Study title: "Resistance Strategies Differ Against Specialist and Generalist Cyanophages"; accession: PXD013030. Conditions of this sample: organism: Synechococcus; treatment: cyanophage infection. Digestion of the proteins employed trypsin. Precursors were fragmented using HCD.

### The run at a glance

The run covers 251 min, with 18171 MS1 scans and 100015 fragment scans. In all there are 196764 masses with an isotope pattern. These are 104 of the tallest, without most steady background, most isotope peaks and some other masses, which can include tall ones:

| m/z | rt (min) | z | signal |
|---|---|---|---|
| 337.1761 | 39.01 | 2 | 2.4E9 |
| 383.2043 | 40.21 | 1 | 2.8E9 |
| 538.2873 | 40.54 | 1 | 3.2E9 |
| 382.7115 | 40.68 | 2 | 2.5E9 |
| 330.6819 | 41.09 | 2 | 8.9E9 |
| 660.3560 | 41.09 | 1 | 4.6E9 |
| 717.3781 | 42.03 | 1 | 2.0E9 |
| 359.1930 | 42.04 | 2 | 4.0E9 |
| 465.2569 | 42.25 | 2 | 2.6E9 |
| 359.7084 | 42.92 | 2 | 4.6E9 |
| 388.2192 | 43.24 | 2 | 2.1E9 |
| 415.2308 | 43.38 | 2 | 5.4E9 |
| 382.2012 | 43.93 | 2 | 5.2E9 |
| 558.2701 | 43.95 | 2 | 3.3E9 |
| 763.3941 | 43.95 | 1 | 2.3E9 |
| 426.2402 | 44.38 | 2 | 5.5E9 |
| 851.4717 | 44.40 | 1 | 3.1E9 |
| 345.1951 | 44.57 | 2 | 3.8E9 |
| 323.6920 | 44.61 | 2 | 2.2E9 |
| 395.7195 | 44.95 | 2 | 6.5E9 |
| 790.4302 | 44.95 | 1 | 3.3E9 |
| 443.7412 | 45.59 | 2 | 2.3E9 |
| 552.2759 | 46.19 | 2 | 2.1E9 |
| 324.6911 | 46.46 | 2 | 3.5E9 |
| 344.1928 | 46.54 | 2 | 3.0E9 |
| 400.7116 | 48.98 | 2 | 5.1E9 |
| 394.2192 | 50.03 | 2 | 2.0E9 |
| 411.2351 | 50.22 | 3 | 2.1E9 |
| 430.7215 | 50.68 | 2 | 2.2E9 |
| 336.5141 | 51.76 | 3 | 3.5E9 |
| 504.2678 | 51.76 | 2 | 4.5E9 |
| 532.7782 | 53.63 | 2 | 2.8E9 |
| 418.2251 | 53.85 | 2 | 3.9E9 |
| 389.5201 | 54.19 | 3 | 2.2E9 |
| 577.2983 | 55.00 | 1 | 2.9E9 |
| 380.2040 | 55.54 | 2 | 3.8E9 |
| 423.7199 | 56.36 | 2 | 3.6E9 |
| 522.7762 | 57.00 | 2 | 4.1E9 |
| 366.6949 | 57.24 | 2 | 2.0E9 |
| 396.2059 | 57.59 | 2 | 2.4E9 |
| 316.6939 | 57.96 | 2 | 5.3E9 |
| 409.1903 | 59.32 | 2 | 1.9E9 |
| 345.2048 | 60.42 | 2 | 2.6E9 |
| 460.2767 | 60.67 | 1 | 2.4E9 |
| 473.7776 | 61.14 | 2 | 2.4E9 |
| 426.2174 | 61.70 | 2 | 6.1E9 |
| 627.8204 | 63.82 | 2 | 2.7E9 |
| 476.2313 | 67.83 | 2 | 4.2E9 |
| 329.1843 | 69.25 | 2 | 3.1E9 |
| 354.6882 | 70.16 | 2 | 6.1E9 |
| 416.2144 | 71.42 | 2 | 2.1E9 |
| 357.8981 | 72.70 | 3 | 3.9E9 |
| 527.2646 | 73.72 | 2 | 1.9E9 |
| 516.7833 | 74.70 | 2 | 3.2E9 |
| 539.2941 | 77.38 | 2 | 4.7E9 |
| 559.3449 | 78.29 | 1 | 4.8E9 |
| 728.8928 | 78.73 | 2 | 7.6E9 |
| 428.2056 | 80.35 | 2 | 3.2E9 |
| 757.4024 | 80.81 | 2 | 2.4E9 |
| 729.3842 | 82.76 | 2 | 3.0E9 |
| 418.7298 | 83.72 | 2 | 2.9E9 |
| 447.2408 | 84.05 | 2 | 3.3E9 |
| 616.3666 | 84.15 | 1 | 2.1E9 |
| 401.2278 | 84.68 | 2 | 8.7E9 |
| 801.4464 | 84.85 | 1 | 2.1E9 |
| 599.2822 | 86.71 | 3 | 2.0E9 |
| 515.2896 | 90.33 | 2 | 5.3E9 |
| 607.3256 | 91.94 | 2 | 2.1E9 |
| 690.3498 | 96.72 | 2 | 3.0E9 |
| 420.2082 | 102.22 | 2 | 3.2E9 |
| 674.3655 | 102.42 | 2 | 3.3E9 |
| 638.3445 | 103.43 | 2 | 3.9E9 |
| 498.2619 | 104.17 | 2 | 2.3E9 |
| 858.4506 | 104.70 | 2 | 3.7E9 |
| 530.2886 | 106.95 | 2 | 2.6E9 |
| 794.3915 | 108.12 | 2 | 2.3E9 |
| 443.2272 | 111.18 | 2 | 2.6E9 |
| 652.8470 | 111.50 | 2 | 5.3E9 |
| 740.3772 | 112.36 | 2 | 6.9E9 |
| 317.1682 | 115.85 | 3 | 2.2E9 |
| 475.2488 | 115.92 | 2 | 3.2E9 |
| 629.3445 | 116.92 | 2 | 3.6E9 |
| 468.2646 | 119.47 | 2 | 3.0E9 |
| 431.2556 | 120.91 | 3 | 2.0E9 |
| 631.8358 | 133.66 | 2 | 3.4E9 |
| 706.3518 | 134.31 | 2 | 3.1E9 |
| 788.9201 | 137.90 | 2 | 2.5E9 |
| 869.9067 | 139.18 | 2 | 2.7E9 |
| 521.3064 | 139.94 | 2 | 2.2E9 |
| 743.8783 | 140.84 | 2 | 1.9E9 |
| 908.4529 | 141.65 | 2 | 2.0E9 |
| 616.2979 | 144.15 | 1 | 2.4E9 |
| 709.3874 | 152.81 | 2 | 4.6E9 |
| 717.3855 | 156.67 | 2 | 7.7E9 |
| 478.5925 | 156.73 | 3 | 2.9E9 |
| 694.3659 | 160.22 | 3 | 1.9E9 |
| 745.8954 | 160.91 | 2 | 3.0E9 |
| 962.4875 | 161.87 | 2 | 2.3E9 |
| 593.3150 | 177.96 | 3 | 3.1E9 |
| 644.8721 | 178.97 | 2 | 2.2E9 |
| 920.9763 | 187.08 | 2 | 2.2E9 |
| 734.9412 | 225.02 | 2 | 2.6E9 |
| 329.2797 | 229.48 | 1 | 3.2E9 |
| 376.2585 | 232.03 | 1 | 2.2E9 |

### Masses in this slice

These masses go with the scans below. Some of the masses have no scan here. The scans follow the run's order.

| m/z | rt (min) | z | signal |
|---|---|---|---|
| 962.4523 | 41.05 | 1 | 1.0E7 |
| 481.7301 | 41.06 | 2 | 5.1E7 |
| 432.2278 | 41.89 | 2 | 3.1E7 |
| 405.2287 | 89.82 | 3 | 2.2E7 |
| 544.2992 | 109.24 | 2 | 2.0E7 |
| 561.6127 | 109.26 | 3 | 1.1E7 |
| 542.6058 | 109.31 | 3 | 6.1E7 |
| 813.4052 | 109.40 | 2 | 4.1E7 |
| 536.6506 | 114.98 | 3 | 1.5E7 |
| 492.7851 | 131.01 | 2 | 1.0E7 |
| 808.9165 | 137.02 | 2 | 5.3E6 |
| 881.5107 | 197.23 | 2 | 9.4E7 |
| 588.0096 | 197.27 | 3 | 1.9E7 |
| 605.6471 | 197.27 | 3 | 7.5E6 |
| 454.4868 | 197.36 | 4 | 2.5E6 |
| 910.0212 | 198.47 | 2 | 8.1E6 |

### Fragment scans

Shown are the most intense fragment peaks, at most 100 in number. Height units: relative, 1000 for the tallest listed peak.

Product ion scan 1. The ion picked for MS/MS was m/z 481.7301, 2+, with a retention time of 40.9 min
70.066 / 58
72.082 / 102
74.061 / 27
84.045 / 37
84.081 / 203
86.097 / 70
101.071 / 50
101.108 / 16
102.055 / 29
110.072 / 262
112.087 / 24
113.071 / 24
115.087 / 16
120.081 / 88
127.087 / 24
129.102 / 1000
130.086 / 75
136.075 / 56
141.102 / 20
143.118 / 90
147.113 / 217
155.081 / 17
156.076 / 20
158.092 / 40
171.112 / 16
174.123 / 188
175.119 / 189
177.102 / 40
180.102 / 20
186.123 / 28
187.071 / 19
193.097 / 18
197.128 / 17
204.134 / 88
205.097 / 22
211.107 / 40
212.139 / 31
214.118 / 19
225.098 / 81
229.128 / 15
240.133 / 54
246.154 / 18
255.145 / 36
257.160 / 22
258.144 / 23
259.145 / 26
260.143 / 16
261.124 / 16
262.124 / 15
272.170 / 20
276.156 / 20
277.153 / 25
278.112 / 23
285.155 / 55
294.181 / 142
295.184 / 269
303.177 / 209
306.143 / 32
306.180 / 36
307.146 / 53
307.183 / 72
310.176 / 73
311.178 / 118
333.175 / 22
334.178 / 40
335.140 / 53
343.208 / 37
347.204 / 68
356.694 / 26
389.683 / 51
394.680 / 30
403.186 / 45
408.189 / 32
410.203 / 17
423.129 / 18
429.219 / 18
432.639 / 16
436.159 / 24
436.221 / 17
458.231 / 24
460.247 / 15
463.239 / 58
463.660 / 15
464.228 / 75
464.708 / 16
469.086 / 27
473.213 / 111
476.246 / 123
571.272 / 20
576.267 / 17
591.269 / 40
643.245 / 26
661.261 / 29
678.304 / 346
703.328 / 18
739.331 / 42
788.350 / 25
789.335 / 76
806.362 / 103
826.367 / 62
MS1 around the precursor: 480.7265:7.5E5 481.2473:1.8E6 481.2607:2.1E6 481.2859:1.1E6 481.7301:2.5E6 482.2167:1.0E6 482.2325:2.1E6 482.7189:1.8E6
Ranked matches:
1. (cam)-VQSDETAR (prob. 90%)
Peak labels: 72.082 imm V; 74.061 imm T; 84.045 imm E-H2O; 101.071 imm Q; 102.055 imm E; 112.087 imm R-NH3; 129.102 a1; 158.092 y1-NH3; 175.119 y1; 229.128 y2-NH3; 246.154 y2; 257.160 a2; 285.155 b2; 347.204 y3; 394.680 y7-H2O^2; 458.231 y4-H2O; 473.213 parent-NH3^2; 476.246 y4; 591.269 y5; 678.304 y6; 788.350 b7; 789.335 y7-NH3; 806.362 y7

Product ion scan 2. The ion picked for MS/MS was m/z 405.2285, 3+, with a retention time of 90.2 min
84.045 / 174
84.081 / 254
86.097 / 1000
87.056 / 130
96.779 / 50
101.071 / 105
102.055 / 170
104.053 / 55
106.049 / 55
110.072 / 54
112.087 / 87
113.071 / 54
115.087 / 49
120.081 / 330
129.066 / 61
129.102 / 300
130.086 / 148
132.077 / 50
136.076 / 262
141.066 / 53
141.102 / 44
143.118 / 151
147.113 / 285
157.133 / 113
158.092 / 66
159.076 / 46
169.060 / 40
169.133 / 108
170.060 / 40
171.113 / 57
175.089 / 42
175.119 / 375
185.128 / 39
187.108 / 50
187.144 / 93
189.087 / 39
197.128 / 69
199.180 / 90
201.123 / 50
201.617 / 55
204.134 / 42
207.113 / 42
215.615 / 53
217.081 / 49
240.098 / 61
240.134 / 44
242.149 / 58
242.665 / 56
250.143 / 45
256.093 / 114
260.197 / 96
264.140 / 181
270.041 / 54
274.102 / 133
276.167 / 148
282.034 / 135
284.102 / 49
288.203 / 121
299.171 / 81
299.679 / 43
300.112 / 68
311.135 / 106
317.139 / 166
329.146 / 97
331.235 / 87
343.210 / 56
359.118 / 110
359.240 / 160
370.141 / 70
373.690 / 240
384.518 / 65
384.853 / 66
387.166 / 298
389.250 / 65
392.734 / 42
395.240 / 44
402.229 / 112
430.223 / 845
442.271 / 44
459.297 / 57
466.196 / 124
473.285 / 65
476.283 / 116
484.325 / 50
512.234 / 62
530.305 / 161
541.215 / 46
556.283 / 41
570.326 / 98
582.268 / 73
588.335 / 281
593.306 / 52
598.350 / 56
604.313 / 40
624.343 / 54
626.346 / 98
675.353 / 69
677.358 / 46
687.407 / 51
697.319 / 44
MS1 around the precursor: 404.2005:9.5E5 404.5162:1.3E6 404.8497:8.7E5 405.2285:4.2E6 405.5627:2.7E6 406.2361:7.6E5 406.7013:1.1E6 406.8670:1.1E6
Ranked matches:
1. C(cam)RIPVEQALK (prob. 99%)
Peak labels: 84.045 imm E-H2O; 84.081 imm K-NH3; 86.097 imm L/I; 101.071 imm Q; 102.055 imm E; 112.087 imm R-NH3; 129.102 y1-H2O; 130.086 y1-NH3; 147.113 y1; 159.076 b2^2; 215.615 b3^2; 260.197 y2; 264.140 b4^2; 300.112 b2-NH3; 311.135 internal EQA-H2O; 317.139 b2; 329.146 internal EQA; 331.235 y3; 392.734 y7^2; 402.229 a3; 430.223 b3; 442.271 y4-NH3; 459.297 y4; 570.326 y5-H2O; 588.335 y5; 598.350 a5; 626.346 b5; 687.407 y6

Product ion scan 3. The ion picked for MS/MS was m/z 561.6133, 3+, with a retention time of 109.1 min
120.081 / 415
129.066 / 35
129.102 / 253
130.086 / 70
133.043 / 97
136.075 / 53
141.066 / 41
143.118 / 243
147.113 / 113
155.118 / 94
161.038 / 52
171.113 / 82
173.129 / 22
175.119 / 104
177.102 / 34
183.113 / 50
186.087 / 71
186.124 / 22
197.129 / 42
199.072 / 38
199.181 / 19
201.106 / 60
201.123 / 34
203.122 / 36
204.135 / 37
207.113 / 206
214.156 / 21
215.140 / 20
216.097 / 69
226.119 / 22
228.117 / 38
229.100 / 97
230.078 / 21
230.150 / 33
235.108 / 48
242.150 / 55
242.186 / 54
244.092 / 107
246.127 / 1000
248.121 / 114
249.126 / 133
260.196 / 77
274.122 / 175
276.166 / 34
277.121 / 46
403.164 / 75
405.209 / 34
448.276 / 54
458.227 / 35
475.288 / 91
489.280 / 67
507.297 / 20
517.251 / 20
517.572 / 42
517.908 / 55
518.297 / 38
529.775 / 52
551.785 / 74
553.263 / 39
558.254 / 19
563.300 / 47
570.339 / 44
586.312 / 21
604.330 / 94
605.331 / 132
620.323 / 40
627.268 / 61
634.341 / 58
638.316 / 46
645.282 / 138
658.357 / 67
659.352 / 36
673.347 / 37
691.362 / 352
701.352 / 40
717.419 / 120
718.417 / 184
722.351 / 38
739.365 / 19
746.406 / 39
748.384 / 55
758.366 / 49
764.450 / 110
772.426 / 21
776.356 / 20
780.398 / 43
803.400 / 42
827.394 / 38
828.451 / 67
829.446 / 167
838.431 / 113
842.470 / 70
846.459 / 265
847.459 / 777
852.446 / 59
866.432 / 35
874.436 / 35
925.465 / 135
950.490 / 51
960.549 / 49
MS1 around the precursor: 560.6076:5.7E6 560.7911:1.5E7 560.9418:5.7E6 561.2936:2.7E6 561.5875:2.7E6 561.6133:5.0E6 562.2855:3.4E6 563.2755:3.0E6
Ranked matches:
1. (cam)-GKAEDSISFGADSTLK (prob. 45%)
2. GKAE(cam)DSISFGADSTLK (prob. 10%)
3. GK(cam)AEDSISFGADSTLK (prob. 10%)
4. GKAED(cam)SISFGADSTLK (prob. 10%)
Localization is not certain.
Peak labels for the first candidate: 120.081 imm F; 129.102 y1-H2O; 130.086 y1-NH3; 147.113 y1; 226.119 b2-NH3; 242.186 y2-H2O; 260.196 y2; 448.276 y4; 558.254 b5; 563.300 y5; 627.268 b6-H2O; 634.341 y6; 645.282 b6; 673.347 y7-H2O; 691.362 y7; 758.366 b7; 827.394 b8-H2O; 838.431 y8; 925.465 y9

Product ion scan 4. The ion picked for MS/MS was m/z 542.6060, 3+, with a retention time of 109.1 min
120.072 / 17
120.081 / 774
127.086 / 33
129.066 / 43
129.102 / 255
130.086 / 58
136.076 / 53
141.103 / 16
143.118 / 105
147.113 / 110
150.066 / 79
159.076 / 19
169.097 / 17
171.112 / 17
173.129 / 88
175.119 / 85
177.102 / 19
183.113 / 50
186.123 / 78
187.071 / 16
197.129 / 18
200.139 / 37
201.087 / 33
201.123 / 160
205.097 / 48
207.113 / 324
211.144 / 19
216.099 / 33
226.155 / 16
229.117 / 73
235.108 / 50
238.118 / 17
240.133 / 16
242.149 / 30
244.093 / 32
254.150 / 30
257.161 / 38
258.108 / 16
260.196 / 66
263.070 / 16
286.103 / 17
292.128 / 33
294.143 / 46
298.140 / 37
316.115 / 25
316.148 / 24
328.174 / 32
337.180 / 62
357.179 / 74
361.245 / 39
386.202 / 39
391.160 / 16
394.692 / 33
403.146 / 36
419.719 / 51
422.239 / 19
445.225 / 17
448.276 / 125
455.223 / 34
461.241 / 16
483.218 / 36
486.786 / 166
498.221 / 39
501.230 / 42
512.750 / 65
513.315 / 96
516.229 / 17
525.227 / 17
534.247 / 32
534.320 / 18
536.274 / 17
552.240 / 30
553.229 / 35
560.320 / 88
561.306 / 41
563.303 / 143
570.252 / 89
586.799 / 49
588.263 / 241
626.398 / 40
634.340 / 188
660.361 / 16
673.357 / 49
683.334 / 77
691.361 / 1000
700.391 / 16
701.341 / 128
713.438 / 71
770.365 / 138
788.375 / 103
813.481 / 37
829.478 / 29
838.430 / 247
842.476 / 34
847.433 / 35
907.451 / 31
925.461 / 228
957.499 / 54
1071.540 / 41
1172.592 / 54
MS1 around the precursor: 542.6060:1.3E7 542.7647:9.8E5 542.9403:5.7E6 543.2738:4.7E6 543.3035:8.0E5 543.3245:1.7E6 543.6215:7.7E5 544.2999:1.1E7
Ranked matches:
1. GKAEDSISFGADSTLK (prob. 99%)
Peak labels: 120.081 b3-H2O^2; 129.066 internal GA; 129.102 y1-H2O; 130.086 y1-NH3; 147.113 y1; 159.076 internal AD-CO; 169.097 b2-NH3; 173.129 internal SI-CO; 177.102 internal FG-CO; 183.113 internal SI-H2O; 186.123 b2; 187.071 internal AD; 200.139 internal KA; 201.087 internal AE; 201.123 internal SI; 205.097 internal FG; 207.113 internal SF-CO; 235.108 internal SF; 240.133 b3-NH3; 244.093 internal GAD; 257.161 b3; 260.196 y2; 292.128 internal SFG; 298.140 internal DSI-H2O; 316.115 internal AED; 316.148 internal DSI; 337.180 y7-H2O^2; 361.245 y3; 386.202 b4; 391.160 internal FGAD; 394.692 b8^2; 403.146 internal AEDS; 419.719 y8^2; 448.276 y4; 483.218 b5-H2O; 501.230 b5; 563.303 y5; 570.252 b6-H2O; 588.263 b6; 634.340 y6; 673.357 y7-H2O; 683.334 b7-H2O; 691.361 y7; 701.341 b7; 770.365 b8-H2O; 788.375 b8; 838.430 y8; 907.451 y9-H2O; 925.461 y9

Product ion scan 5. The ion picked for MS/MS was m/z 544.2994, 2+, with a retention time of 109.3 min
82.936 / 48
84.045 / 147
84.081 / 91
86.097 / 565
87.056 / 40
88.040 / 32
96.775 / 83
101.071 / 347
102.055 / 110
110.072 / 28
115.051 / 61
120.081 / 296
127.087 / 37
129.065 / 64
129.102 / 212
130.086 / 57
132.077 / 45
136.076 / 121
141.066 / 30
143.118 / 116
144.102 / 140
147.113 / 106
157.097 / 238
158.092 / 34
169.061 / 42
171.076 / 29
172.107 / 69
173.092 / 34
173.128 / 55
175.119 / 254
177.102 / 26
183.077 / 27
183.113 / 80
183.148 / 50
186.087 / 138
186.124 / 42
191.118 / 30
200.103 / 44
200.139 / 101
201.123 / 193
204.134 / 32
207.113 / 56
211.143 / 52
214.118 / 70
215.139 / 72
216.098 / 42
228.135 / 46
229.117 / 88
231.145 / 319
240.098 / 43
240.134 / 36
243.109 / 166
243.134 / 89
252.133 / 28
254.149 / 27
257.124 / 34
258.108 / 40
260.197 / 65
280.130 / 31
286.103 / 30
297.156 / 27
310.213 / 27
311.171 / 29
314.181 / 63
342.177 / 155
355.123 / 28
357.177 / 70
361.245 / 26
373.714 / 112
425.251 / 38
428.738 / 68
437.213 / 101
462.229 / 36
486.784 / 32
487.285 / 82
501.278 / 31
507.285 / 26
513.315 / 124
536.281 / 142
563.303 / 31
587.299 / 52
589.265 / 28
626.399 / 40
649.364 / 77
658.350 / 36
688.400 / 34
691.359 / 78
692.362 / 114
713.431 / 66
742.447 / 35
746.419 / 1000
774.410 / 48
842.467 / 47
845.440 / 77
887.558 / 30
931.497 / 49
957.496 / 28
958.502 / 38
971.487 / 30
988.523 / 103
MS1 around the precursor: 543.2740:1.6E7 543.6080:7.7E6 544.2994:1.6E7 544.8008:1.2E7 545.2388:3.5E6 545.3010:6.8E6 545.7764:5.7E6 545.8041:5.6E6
Ranked matches:
1. VGGQPIVFDR (prob. 99%)
Peak labels: 84.045 imm Q-NH3; 86.097 imm L/I; 88.040 imm D; 101.071 imm Q; 120.081 imm F; 129.102 a2; 157.097 b2; 158.092 y1-NH3; 175.119 y1; 186.124 a3; 214.118 b3; 243.109 internal GGQ; 310.213 internal PIV; 314.181 a4; 342.177 b4; 373.714 y6^2; 428.738 y7-H2O^2; 437.213 y3; 536.281 y4; 649.364 y5; 746.419 y6; 931.497 y8; 971.487 y9-NH3; 988.523 y9

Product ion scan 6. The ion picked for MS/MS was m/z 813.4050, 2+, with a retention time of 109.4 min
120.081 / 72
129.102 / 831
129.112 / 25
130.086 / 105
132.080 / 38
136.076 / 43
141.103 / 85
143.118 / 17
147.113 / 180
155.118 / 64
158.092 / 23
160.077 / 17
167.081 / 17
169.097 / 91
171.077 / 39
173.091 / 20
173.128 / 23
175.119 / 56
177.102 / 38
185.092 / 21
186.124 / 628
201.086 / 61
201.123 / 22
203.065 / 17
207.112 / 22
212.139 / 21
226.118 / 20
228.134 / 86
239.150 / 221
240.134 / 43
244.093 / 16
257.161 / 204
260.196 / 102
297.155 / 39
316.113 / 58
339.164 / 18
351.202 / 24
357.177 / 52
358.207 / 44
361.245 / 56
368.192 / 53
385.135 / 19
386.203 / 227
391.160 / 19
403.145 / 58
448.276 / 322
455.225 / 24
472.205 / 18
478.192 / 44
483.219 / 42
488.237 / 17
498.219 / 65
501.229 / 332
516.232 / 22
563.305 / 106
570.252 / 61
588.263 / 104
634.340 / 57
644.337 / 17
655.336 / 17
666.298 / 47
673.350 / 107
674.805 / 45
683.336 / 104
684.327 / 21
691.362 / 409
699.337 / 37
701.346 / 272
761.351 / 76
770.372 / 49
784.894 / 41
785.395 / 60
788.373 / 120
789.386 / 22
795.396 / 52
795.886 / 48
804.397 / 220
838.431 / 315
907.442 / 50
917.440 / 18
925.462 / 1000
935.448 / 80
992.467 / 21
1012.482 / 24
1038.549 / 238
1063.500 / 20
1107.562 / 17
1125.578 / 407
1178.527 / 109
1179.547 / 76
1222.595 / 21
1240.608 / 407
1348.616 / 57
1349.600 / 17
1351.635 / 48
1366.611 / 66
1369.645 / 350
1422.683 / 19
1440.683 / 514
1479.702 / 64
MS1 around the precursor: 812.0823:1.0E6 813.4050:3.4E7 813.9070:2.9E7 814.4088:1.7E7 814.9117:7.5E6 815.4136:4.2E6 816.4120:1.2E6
The same neutral mass as scan 4, at another charge and at about the same time. Recurring here: scan 4's y2, y3, y4, y5, y6, y7, y8 and y9.
Ranked matches:
1. GKAEDSISFGADSTLK (prob. 99%)
Peak labels: 120.081 imm F; 129.102 y1-H2O; 130.086 y1-NH3; 147.113 y1; 169.097 b2-NH3; 173.091 internal AE-CO; 173.128 internal SI-CO; 186.124 b2; 201.086 internal AE; 201.123 internal SI; 203.065 internal DS; 239.150 b3-H2O; 240.134 b3-NH3; 244.093 internal GAD; 257.161 b3; 260.196 y2; 316.113 internal AED; 358.207 a4; 361.245 y3; 368.192 b4-H2O; 386.203 b4; 391.160 internal FGAD; 403.145 internal AEDS; 448.276 y4; 483.219 b5-H2O; 501.229 b5; 563.305 y5; 570.252 b6-H2O; 588.263 b6; 634.340 y6; 673.350 y7-H2O; 674.805 b14-H2O^2; 683.336 b7-H2O; 691.362 y7; 701.346 b7; 770.372 b8-H2O; 784.894 y15^2; 785.395 y15^2 iso1; 788.373 b8; 804.397 parent-H2O^2; 838.431 y8; 917.440 b9-H2O; 925.462 y9; 935.448 b9; 992.467 b10; 1038.549 y10; 1063.500 b11; 1107.562 y11-H2O; 1125.578 y11; 1178.527 b12; 1222.595 y12-H2O; 1240.608 y12; 1351.635 y13-H2O; 1366.611 b14; 1369.645 y13; 1422.683 y14-H2O; 1440.683 y14; 1479.702 b15

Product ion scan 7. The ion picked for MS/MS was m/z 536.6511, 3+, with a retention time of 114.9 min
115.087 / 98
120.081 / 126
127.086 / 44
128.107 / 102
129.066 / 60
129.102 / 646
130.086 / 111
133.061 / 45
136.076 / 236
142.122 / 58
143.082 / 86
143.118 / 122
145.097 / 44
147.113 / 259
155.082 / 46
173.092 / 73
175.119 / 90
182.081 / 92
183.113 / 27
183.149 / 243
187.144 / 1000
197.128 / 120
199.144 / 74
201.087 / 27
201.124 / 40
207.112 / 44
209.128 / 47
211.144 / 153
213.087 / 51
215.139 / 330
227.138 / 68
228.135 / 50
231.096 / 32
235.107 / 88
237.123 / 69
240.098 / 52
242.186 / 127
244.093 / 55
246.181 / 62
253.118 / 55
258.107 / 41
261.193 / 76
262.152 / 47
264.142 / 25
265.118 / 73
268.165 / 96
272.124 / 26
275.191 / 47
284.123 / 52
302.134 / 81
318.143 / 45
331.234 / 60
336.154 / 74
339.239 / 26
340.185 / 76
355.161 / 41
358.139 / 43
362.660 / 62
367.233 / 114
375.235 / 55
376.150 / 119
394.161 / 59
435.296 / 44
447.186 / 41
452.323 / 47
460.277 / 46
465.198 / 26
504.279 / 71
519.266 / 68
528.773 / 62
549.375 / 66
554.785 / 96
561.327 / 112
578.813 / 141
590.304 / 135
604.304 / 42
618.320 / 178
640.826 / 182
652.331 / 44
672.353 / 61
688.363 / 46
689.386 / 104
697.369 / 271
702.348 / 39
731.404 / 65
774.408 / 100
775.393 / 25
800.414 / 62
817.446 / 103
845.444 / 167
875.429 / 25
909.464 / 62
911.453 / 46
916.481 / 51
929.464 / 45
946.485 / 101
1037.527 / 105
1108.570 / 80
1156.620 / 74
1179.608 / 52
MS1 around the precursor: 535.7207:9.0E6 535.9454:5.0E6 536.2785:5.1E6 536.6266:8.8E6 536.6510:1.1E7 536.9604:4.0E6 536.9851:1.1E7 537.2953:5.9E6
Ranked matches:
1. LKPLPIEQQTEAIK (prob. 99%)
Peak labels: 129.102 y1-H2O; 130.086 y1-NH3; 147.113 y1; 242.186 b2; 275.191 b5^2; 331.234 y3; 339.239 b3; 435.296 b4-NH3; 452.323 b4; 460.277 y4; 549.375 b5; 561.327 y5; 578.813 y10^2; 672.353 y6-NH3; 689.386 y6; 800.414 y7-NH3; 817.446 y7; 929.464 y8-NH3; 946.485 y8; 1156.620 y10

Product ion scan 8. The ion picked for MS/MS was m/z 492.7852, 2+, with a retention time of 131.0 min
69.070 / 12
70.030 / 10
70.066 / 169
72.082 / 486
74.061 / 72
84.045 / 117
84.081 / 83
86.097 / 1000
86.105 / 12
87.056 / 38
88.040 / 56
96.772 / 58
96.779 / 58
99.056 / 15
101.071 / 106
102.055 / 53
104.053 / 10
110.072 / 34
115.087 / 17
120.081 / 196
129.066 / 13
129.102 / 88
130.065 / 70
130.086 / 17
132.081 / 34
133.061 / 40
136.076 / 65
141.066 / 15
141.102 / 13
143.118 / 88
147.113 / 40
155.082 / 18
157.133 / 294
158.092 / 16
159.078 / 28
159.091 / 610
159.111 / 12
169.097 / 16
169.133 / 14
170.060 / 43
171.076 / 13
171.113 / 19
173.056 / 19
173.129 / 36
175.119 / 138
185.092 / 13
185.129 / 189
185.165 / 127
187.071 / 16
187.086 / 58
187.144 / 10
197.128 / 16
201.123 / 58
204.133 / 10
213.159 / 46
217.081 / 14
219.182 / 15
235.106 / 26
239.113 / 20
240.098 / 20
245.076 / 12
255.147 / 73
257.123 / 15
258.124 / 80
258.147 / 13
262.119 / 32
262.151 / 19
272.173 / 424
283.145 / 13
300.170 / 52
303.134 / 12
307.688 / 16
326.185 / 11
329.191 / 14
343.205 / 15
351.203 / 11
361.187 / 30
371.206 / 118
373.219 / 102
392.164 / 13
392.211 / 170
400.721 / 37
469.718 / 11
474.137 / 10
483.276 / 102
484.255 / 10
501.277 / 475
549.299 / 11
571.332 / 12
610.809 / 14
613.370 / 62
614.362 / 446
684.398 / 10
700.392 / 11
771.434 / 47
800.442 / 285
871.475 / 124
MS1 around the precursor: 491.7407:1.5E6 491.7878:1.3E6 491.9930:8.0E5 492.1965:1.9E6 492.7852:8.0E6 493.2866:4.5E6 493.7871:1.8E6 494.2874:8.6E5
Ranked matches:
1. LAWIQTPR (prob. 99%)
Peak labels: 70.066 imm P; 74.061 imm T; 84.045 imm Q-NH3; 86.097 imm L/I; 101.071 imm Q; 157.133 a2; 158.092 y1-NH3; 159.091 imm W; 175.119 y1; 185.129 b2; 255.147 y2-NH3; 258.124 internal AW; 272.173 y2; 300.170 internal WI; 307.688 y5^2; 371.206 b3; 373.219 y3; 392.211 y6-NH3^2; 400.721 y6^2; 484.255 y4-NH3; 501.277 y4; 614.362 y5; 800.442 y6; 871.475 y7

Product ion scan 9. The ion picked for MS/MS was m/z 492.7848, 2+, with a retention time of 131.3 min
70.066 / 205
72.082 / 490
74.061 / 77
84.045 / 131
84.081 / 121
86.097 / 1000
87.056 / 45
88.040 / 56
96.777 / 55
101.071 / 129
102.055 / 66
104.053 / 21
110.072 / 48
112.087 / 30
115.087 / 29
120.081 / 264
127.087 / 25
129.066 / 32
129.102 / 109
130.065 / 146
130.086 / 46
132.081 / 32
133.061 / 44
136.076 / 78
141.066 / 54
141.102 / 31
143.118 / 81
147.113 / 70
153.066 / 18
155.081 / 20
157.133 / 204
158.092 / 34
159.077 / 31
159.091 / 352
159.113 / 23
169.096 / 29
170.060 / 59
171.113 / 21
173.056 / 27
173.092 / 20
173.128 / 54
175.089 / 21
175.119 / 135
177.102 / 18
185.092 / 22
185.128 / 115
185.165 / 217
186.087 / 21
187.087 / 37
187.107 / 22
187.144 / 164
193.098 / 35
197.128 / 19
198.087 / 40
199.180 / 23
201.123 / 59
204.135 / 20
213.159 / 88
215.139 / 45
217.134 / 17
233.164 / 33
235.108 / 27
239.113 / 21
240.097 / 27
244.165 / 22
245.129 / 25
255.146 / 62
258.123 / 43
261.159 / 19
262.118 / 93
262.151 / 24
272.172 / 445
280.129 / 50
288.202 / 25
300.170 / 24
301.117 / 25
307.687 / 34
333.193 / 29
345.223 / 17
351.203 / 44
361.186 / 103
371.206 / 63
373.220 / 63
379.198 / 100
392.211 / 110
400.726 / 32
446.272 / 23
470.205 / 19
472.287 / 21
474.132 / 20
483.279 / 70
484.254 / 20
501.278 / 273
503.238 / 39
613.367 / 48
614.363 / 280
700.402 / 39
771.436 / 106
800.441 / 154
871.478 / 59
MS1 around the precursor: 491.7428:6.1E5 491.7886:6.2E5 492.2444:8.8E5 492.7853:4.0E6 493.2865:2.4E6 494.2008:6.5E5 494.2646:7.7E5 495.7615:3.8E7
The same precursor as scan 8 and at about the same time. The peaks in common include that scan's y2, y3, y4, y5, y5^2, y6, y6^2 and y7.
Ranked matches:
1. LAWIQTPR (prob. 99%)
Peak labels: 70.066 imm P; 74.061 imm T; 84.045 imm Q-NH3; 86.097 imm L/I; 101.071 imm Q; 112.087 imm R-NH3; 157.133 a2; 158.092 y1-NH3; 159.091 imm W; 175.119 y1; 185.128 b2; 255.146 y2-NH3; 258.123 internal AW; 272.172 y2; 300.170 internal WI; 307.687 y5^2; 371.206 b3; 373.220 y3; 392.211 y6-NH3^2; 400.726 y6^2; 484.254 y4-NH3; 501.278 y4; 614.363 y5; 800.441 y6; 871.478 y7

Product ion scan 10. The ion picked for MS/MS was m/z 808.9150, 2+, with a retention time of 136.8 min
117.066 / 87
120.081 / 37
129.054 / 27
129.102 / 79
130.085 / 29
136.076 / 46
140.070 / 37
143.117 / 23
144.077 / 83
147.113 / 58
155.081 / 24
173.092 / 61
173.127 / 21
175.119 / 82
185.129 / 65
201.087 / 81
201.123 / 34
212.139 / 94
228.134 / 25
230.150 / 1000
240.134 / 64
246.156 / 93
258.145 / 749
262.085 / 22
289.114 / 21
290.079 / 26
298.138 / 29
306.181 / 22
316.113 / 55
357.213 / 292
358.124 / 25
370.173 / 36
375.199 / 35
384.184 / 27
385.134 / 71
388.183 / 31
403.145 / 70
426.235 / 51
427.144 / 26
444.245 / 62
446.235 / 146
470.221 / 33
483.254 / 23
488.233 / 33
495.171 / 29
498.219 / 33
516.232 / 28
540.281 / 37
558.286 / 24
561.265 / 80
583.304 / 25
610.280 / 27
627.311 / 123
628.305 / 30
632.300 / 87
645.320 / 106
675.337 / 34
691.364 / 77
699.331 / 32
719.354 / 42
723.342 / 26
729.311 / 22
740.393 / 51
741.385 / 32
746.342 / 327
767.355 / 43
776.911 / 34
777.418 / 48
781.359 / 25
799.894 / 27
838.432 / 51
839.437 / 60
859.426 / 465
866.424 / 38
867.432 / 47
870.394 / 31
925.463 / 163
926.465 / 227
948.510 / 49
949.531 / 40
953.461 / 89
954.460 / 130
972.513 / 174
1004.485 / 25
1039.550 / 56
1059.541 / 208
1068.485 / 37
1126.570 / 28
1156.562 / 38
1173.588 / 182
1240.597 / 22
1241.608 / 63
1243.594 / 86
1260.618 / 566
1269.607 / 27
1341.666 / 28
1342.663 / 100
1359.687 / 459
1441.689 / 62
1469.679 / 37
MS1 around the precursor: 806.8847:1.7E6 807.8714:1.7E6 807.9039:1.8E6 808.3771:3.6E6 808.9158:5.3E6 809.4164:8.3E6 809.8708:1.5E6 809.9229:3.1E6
Ranked matches:
1. (cam)-SIVSNSIINADAEAR (prob. 65%)
Peak labels: 117.066 a1; 173.092 internal AE-CO; 173.127 internal SI-CO; 175.119 y1; 201.087 internal AE; 201.123 internal SI; 228.134 internal IN; 230.150 a2; 240.134 b2-H2O; 246.156 y2; 258.145 b2; 289.114 internal SNS; 316.113 internal DAE; 357.213 b3; 375.199 y3; 388.183 internal VSNS; 426.235 b4-H2O; 444.245 b4; 446.235 y4; 540.281 b5-H2O; 558.286 b5; 561.265 y5; 627.311 b6-H2O; 632.300 y6; 645.320 b6; 729.311 y7-NH3; 740.393 b7-H2O; 746.342 y7; 859.426 y8; 972.513 y9; 1039.550 b10-NH3; 1059.541 y10; 1156.562 y11-NH3; 1173.588 y11; 1243.594 y12-NH3; 1260.618 y12; 1341.666 y13-H2O; 1342.663 y13-NH3; 1359.687 y13

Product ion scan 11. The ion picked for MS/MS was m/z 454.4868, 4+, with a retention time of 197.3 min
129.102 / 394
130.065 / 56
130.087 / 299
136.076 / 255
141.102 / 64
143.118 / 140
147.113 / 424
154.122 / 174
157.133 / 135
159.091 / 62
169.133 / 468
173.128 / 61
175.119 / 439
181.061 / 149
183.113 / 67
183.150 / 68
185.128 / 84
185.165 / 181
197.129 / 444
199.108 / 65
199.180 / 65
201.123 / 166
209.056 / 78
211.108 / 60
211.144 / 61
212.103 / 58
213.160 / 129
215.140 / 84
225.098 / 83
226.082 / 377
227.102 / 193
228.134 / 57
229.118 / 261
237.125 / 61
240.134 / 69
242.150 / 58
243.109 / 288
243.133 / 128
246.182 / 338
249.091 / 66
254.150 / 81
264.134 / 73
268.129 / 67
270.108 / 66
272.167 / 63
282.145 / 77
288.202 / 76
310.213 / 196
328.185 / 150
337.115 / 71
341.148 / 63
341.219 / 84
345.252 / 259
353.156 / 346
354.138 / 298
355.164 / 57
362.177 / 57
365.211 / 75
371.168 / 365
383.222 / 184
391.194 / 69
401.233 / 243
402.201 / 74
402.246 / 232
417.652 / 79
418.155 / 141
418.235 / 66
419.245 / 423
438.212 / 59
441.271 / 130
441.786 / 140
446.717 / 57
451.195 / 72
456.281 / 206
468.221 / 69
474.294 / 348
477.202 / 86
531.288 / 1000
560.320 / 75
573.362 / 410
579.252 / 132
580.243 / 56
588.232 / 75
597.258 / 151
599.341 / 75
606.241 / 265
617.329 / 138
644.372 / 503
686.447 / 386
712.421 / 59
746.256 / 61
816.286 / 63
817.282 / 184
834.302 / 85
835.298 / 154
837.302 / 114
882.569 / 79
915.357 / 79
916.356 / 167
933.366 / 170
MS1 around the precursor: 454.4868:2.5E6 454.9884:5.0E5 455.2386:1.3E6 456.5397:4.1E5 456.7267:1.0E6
Ranked matches:
1. QNQPEIAVPVLVEVVK with an iron(III) ion in place of three protons (+52.911 Da) (unlocalised) (prob. 90%)
Peak labels: 129.102 y1-H2O; 130.087 y1-NH3; 147.113 y1; 173.128 y3^2; 225.098 b2-H2O; 226.082 b2-NH3; 243.109 b2; 246.182 y2; 310.213 internal PVL; 328.185 internal VEV; 345.252 y3; 353.156 b3-H2O; 354.138 b3-NH3; 371.168 b3; 441.271 internal VLVE; 441.786 y8^2; 451.195 b4-NH3; 456.281 y4-H2O; 468.221 b4; 474.294 y4; 573.362 y5; 686.447 y6; 816.286 b7-H2O; 834.302 b7; 882.569 y8; 915.357 b8-H2O; 933.366 b8

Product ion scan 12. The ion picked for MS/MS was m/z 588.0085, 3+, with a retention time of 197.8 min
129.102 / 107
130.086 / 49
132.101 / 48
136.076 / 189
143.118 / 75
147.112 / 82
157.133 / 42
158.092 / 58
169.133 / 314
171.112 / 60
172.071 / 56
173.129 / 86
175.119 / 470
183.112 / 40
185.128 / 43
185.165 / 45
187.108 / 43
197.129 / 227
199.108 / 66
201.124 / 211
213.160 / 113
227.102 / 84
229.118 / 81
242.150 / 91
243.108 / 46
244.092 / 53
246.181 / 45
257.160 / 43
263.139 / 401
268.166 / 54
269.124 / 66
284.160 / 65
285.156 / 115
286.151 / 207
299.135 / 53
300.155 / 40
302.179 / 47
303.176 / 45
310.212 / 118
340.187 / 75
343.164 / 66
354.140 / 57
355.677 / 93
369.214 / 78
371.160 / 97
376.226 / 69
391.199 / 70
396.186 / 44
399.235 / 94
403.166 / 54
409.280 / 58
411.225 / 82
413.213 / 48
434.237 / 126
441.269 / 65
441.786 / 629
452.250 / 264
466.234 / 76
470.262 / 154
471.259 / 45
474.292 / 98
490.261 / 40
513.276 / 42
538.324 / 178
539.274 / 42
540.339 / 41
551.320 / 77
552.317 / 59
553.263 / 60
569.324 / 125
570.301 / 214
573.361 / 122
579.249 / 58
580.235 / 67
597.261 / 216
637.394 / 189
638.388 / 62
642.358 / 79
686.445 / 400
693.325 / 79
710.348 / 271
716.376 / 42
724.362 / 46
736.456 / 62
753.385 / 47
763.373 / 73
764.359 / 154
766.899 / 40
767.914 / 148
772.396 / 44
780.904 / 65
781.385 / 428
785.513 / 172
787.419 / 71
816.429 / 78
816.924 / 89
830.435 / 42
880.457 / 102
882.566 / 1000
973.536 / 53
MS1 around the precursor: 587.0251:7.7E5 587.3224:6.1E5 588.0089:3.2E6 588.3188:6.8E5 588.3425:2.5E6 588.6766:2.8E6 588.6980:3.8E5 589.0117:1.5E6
Compared with scan 11, the neutral mass is about 52.91 Da lighter. Shared peaks include scan 11's y1, y2, y3^2, y4, y5, y6, y8 and y8^2. Shifted by that mass: that scan's b7 to 781.385, b8 to 880.457.
Ranked matches:
1. QNQPEIAVPVLVEVVK (prob. 99%)
Peak labels: 129.102 y1-H2O; 130.086 y1-NH3; 147.112 y1; 173.129 y3^2; 243.108 b2; 246.181 y2; 268.166 internal AVP; 310.212 internal PVL; 340.187 internal PEI; 354.140 b3-NH3; 409.280 internal VPVL; 411.225 internal PEIA; 441.269 internal VLVE; 441.786 y8^2; 474.292 y4; 538.324 internal PVLVE; 573.361 y5; 579.249 b5-H2O; 580.235 b5-NH3; 597.261 b5; 637.394 internal PVLVEV; 686.445 y6; 693.325 b6-NH3; 710.348 b6; 753.385 a7; 763.373 b7-H2O; 764.359 b7-NH3; 781.385 b7; 785.513 y7; 880.457 b8; 882.566 y8

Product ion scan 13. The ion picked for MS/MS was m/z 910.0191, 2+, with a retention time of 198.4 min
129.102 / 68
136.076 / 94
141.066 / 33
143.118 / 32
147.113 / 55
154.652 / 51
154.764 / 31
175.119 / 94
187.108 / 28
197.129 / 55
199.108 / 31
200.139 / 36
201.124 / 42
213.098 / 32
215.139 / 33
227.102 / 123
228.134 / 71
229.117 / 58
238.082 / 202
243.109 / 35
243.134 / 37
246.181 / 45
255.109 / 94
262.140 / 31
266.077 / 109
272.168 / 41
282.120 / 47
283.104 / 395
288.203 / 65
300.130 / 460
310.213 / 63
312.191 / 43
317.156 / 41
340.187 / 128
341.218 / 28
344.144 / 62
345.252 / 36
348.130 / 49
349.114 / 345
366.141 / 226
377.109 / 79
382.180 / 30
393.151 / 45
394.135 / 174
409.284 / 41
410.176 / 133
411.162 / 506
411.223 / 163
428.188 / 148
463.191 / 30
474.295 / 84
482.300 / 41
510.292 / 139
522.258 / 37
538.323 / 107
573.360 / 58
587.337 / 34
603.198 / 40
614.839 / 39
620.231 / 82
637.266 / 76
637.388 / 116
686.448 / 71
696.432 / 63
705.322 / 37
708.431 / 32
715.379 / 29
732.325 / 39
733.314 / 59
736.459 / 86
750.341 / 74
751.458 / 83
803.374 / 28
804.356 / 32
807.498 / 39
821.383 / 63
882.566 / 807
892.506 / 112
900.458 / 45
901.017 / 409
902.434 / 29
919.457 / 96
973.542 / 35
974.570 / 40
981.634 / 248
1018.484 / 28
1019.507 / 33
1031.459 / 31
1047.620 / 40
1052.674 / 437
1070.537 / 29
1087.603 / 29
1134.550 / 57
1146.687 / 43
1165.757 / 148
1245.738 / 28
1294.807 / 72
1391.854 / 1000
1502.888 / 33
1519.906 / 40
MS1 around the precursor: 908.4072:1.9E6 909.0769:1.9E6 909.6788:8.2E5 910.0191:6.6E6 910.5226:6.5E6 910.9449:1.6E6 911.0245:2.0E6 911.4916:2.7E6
Ranked matches:
1. (cam)-QNQPEIAVPVLVEVVK (prob. 50%)
Peak labels: 129.102 y1-H2O; 147.113 y1; 197.129 internal VP; 199.108 internal PE-CO; 201.124 internal VE-CO; 215.139 internal EI-CO; 227.102 internal PE; 229.117 internal VE; 243.109 internal NQ; 243.134 internal EI; 246.181 y2; 282.120 b2-H2O; 283.104 b2-NH3; 300.130 b2; 310.213 internal PVL; 340.187 internal PEI; 345.252 y3; 409.284 internal VPVL; 410.176 b3-H2O; 411.162 b3-NH3; 411.223 internal PEIA; 428.188 b3; 474.295 y4; 510.292 internal PEIAV; 538.323 internal PVLVE; 573.360 y5; 637.266 b5-NH3; 637.388 internal PVLVEV; 686.448 y6; 696.432 y13^2; 750.341 b6-NH3; 751.458 y14-H2O^2; 821.383 b7-NH3; 882.566 y8; 901.017 parent-H2O^2; 919.457 b8-H2O; 981.634 y9; 1052.674 y10; 1165.757 y11; 1294.807 y12; 1391.854 y13; 1502.888 y14-NH3; 1519.906 y14

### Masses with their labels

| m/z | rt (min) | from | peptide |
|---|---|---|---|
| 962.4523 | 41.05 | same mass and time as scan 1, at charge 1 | (cam)-VQSDETAR |
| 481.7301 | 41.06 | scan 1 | (cam)-VQSDETAR |
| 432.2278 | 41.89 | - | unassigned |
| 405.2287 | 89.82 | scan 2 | C(cam)RIPVEQALK |
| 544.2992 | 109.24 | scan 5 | VGGQPIVFDR |
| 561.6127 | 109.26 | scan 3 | (cam)-GKAEDSISFGADSTLK (only a guess) |
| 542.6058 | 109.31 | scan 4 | GKAEDSISFGADSTLK |
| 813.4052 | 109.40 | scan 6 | GKAEDSISFGADSTLK |
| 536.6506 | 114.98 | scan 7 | LKPLPIEQQTEAIK |
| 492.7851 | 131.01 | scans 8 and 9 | LAWIQTPR |
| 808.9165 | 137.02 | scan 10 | (cam)-SIVSNSIINADAEAR (uncertain) |
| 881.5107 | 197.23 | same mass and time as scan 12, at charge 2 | QNQPEIAVPVLVEVVK |
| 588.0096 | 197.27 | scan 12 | QNQPEIAVPVLVEVVK |
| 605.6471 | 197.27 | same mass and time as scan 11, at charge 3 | QNQPEIAVPVLVEVVK and an iron(III) ion in place of three protons (+52.911 Da), position not fixed by the fragments |
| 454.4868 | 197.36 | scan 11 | QNQPEIAVPVLVEVVK and an iron(III) ion in place of three protons (+52.911 Da), position not fixed by the fragments |
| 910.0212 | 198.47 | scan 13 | (cam)-QNQPEIAVPVLVEVVK (only a guess) |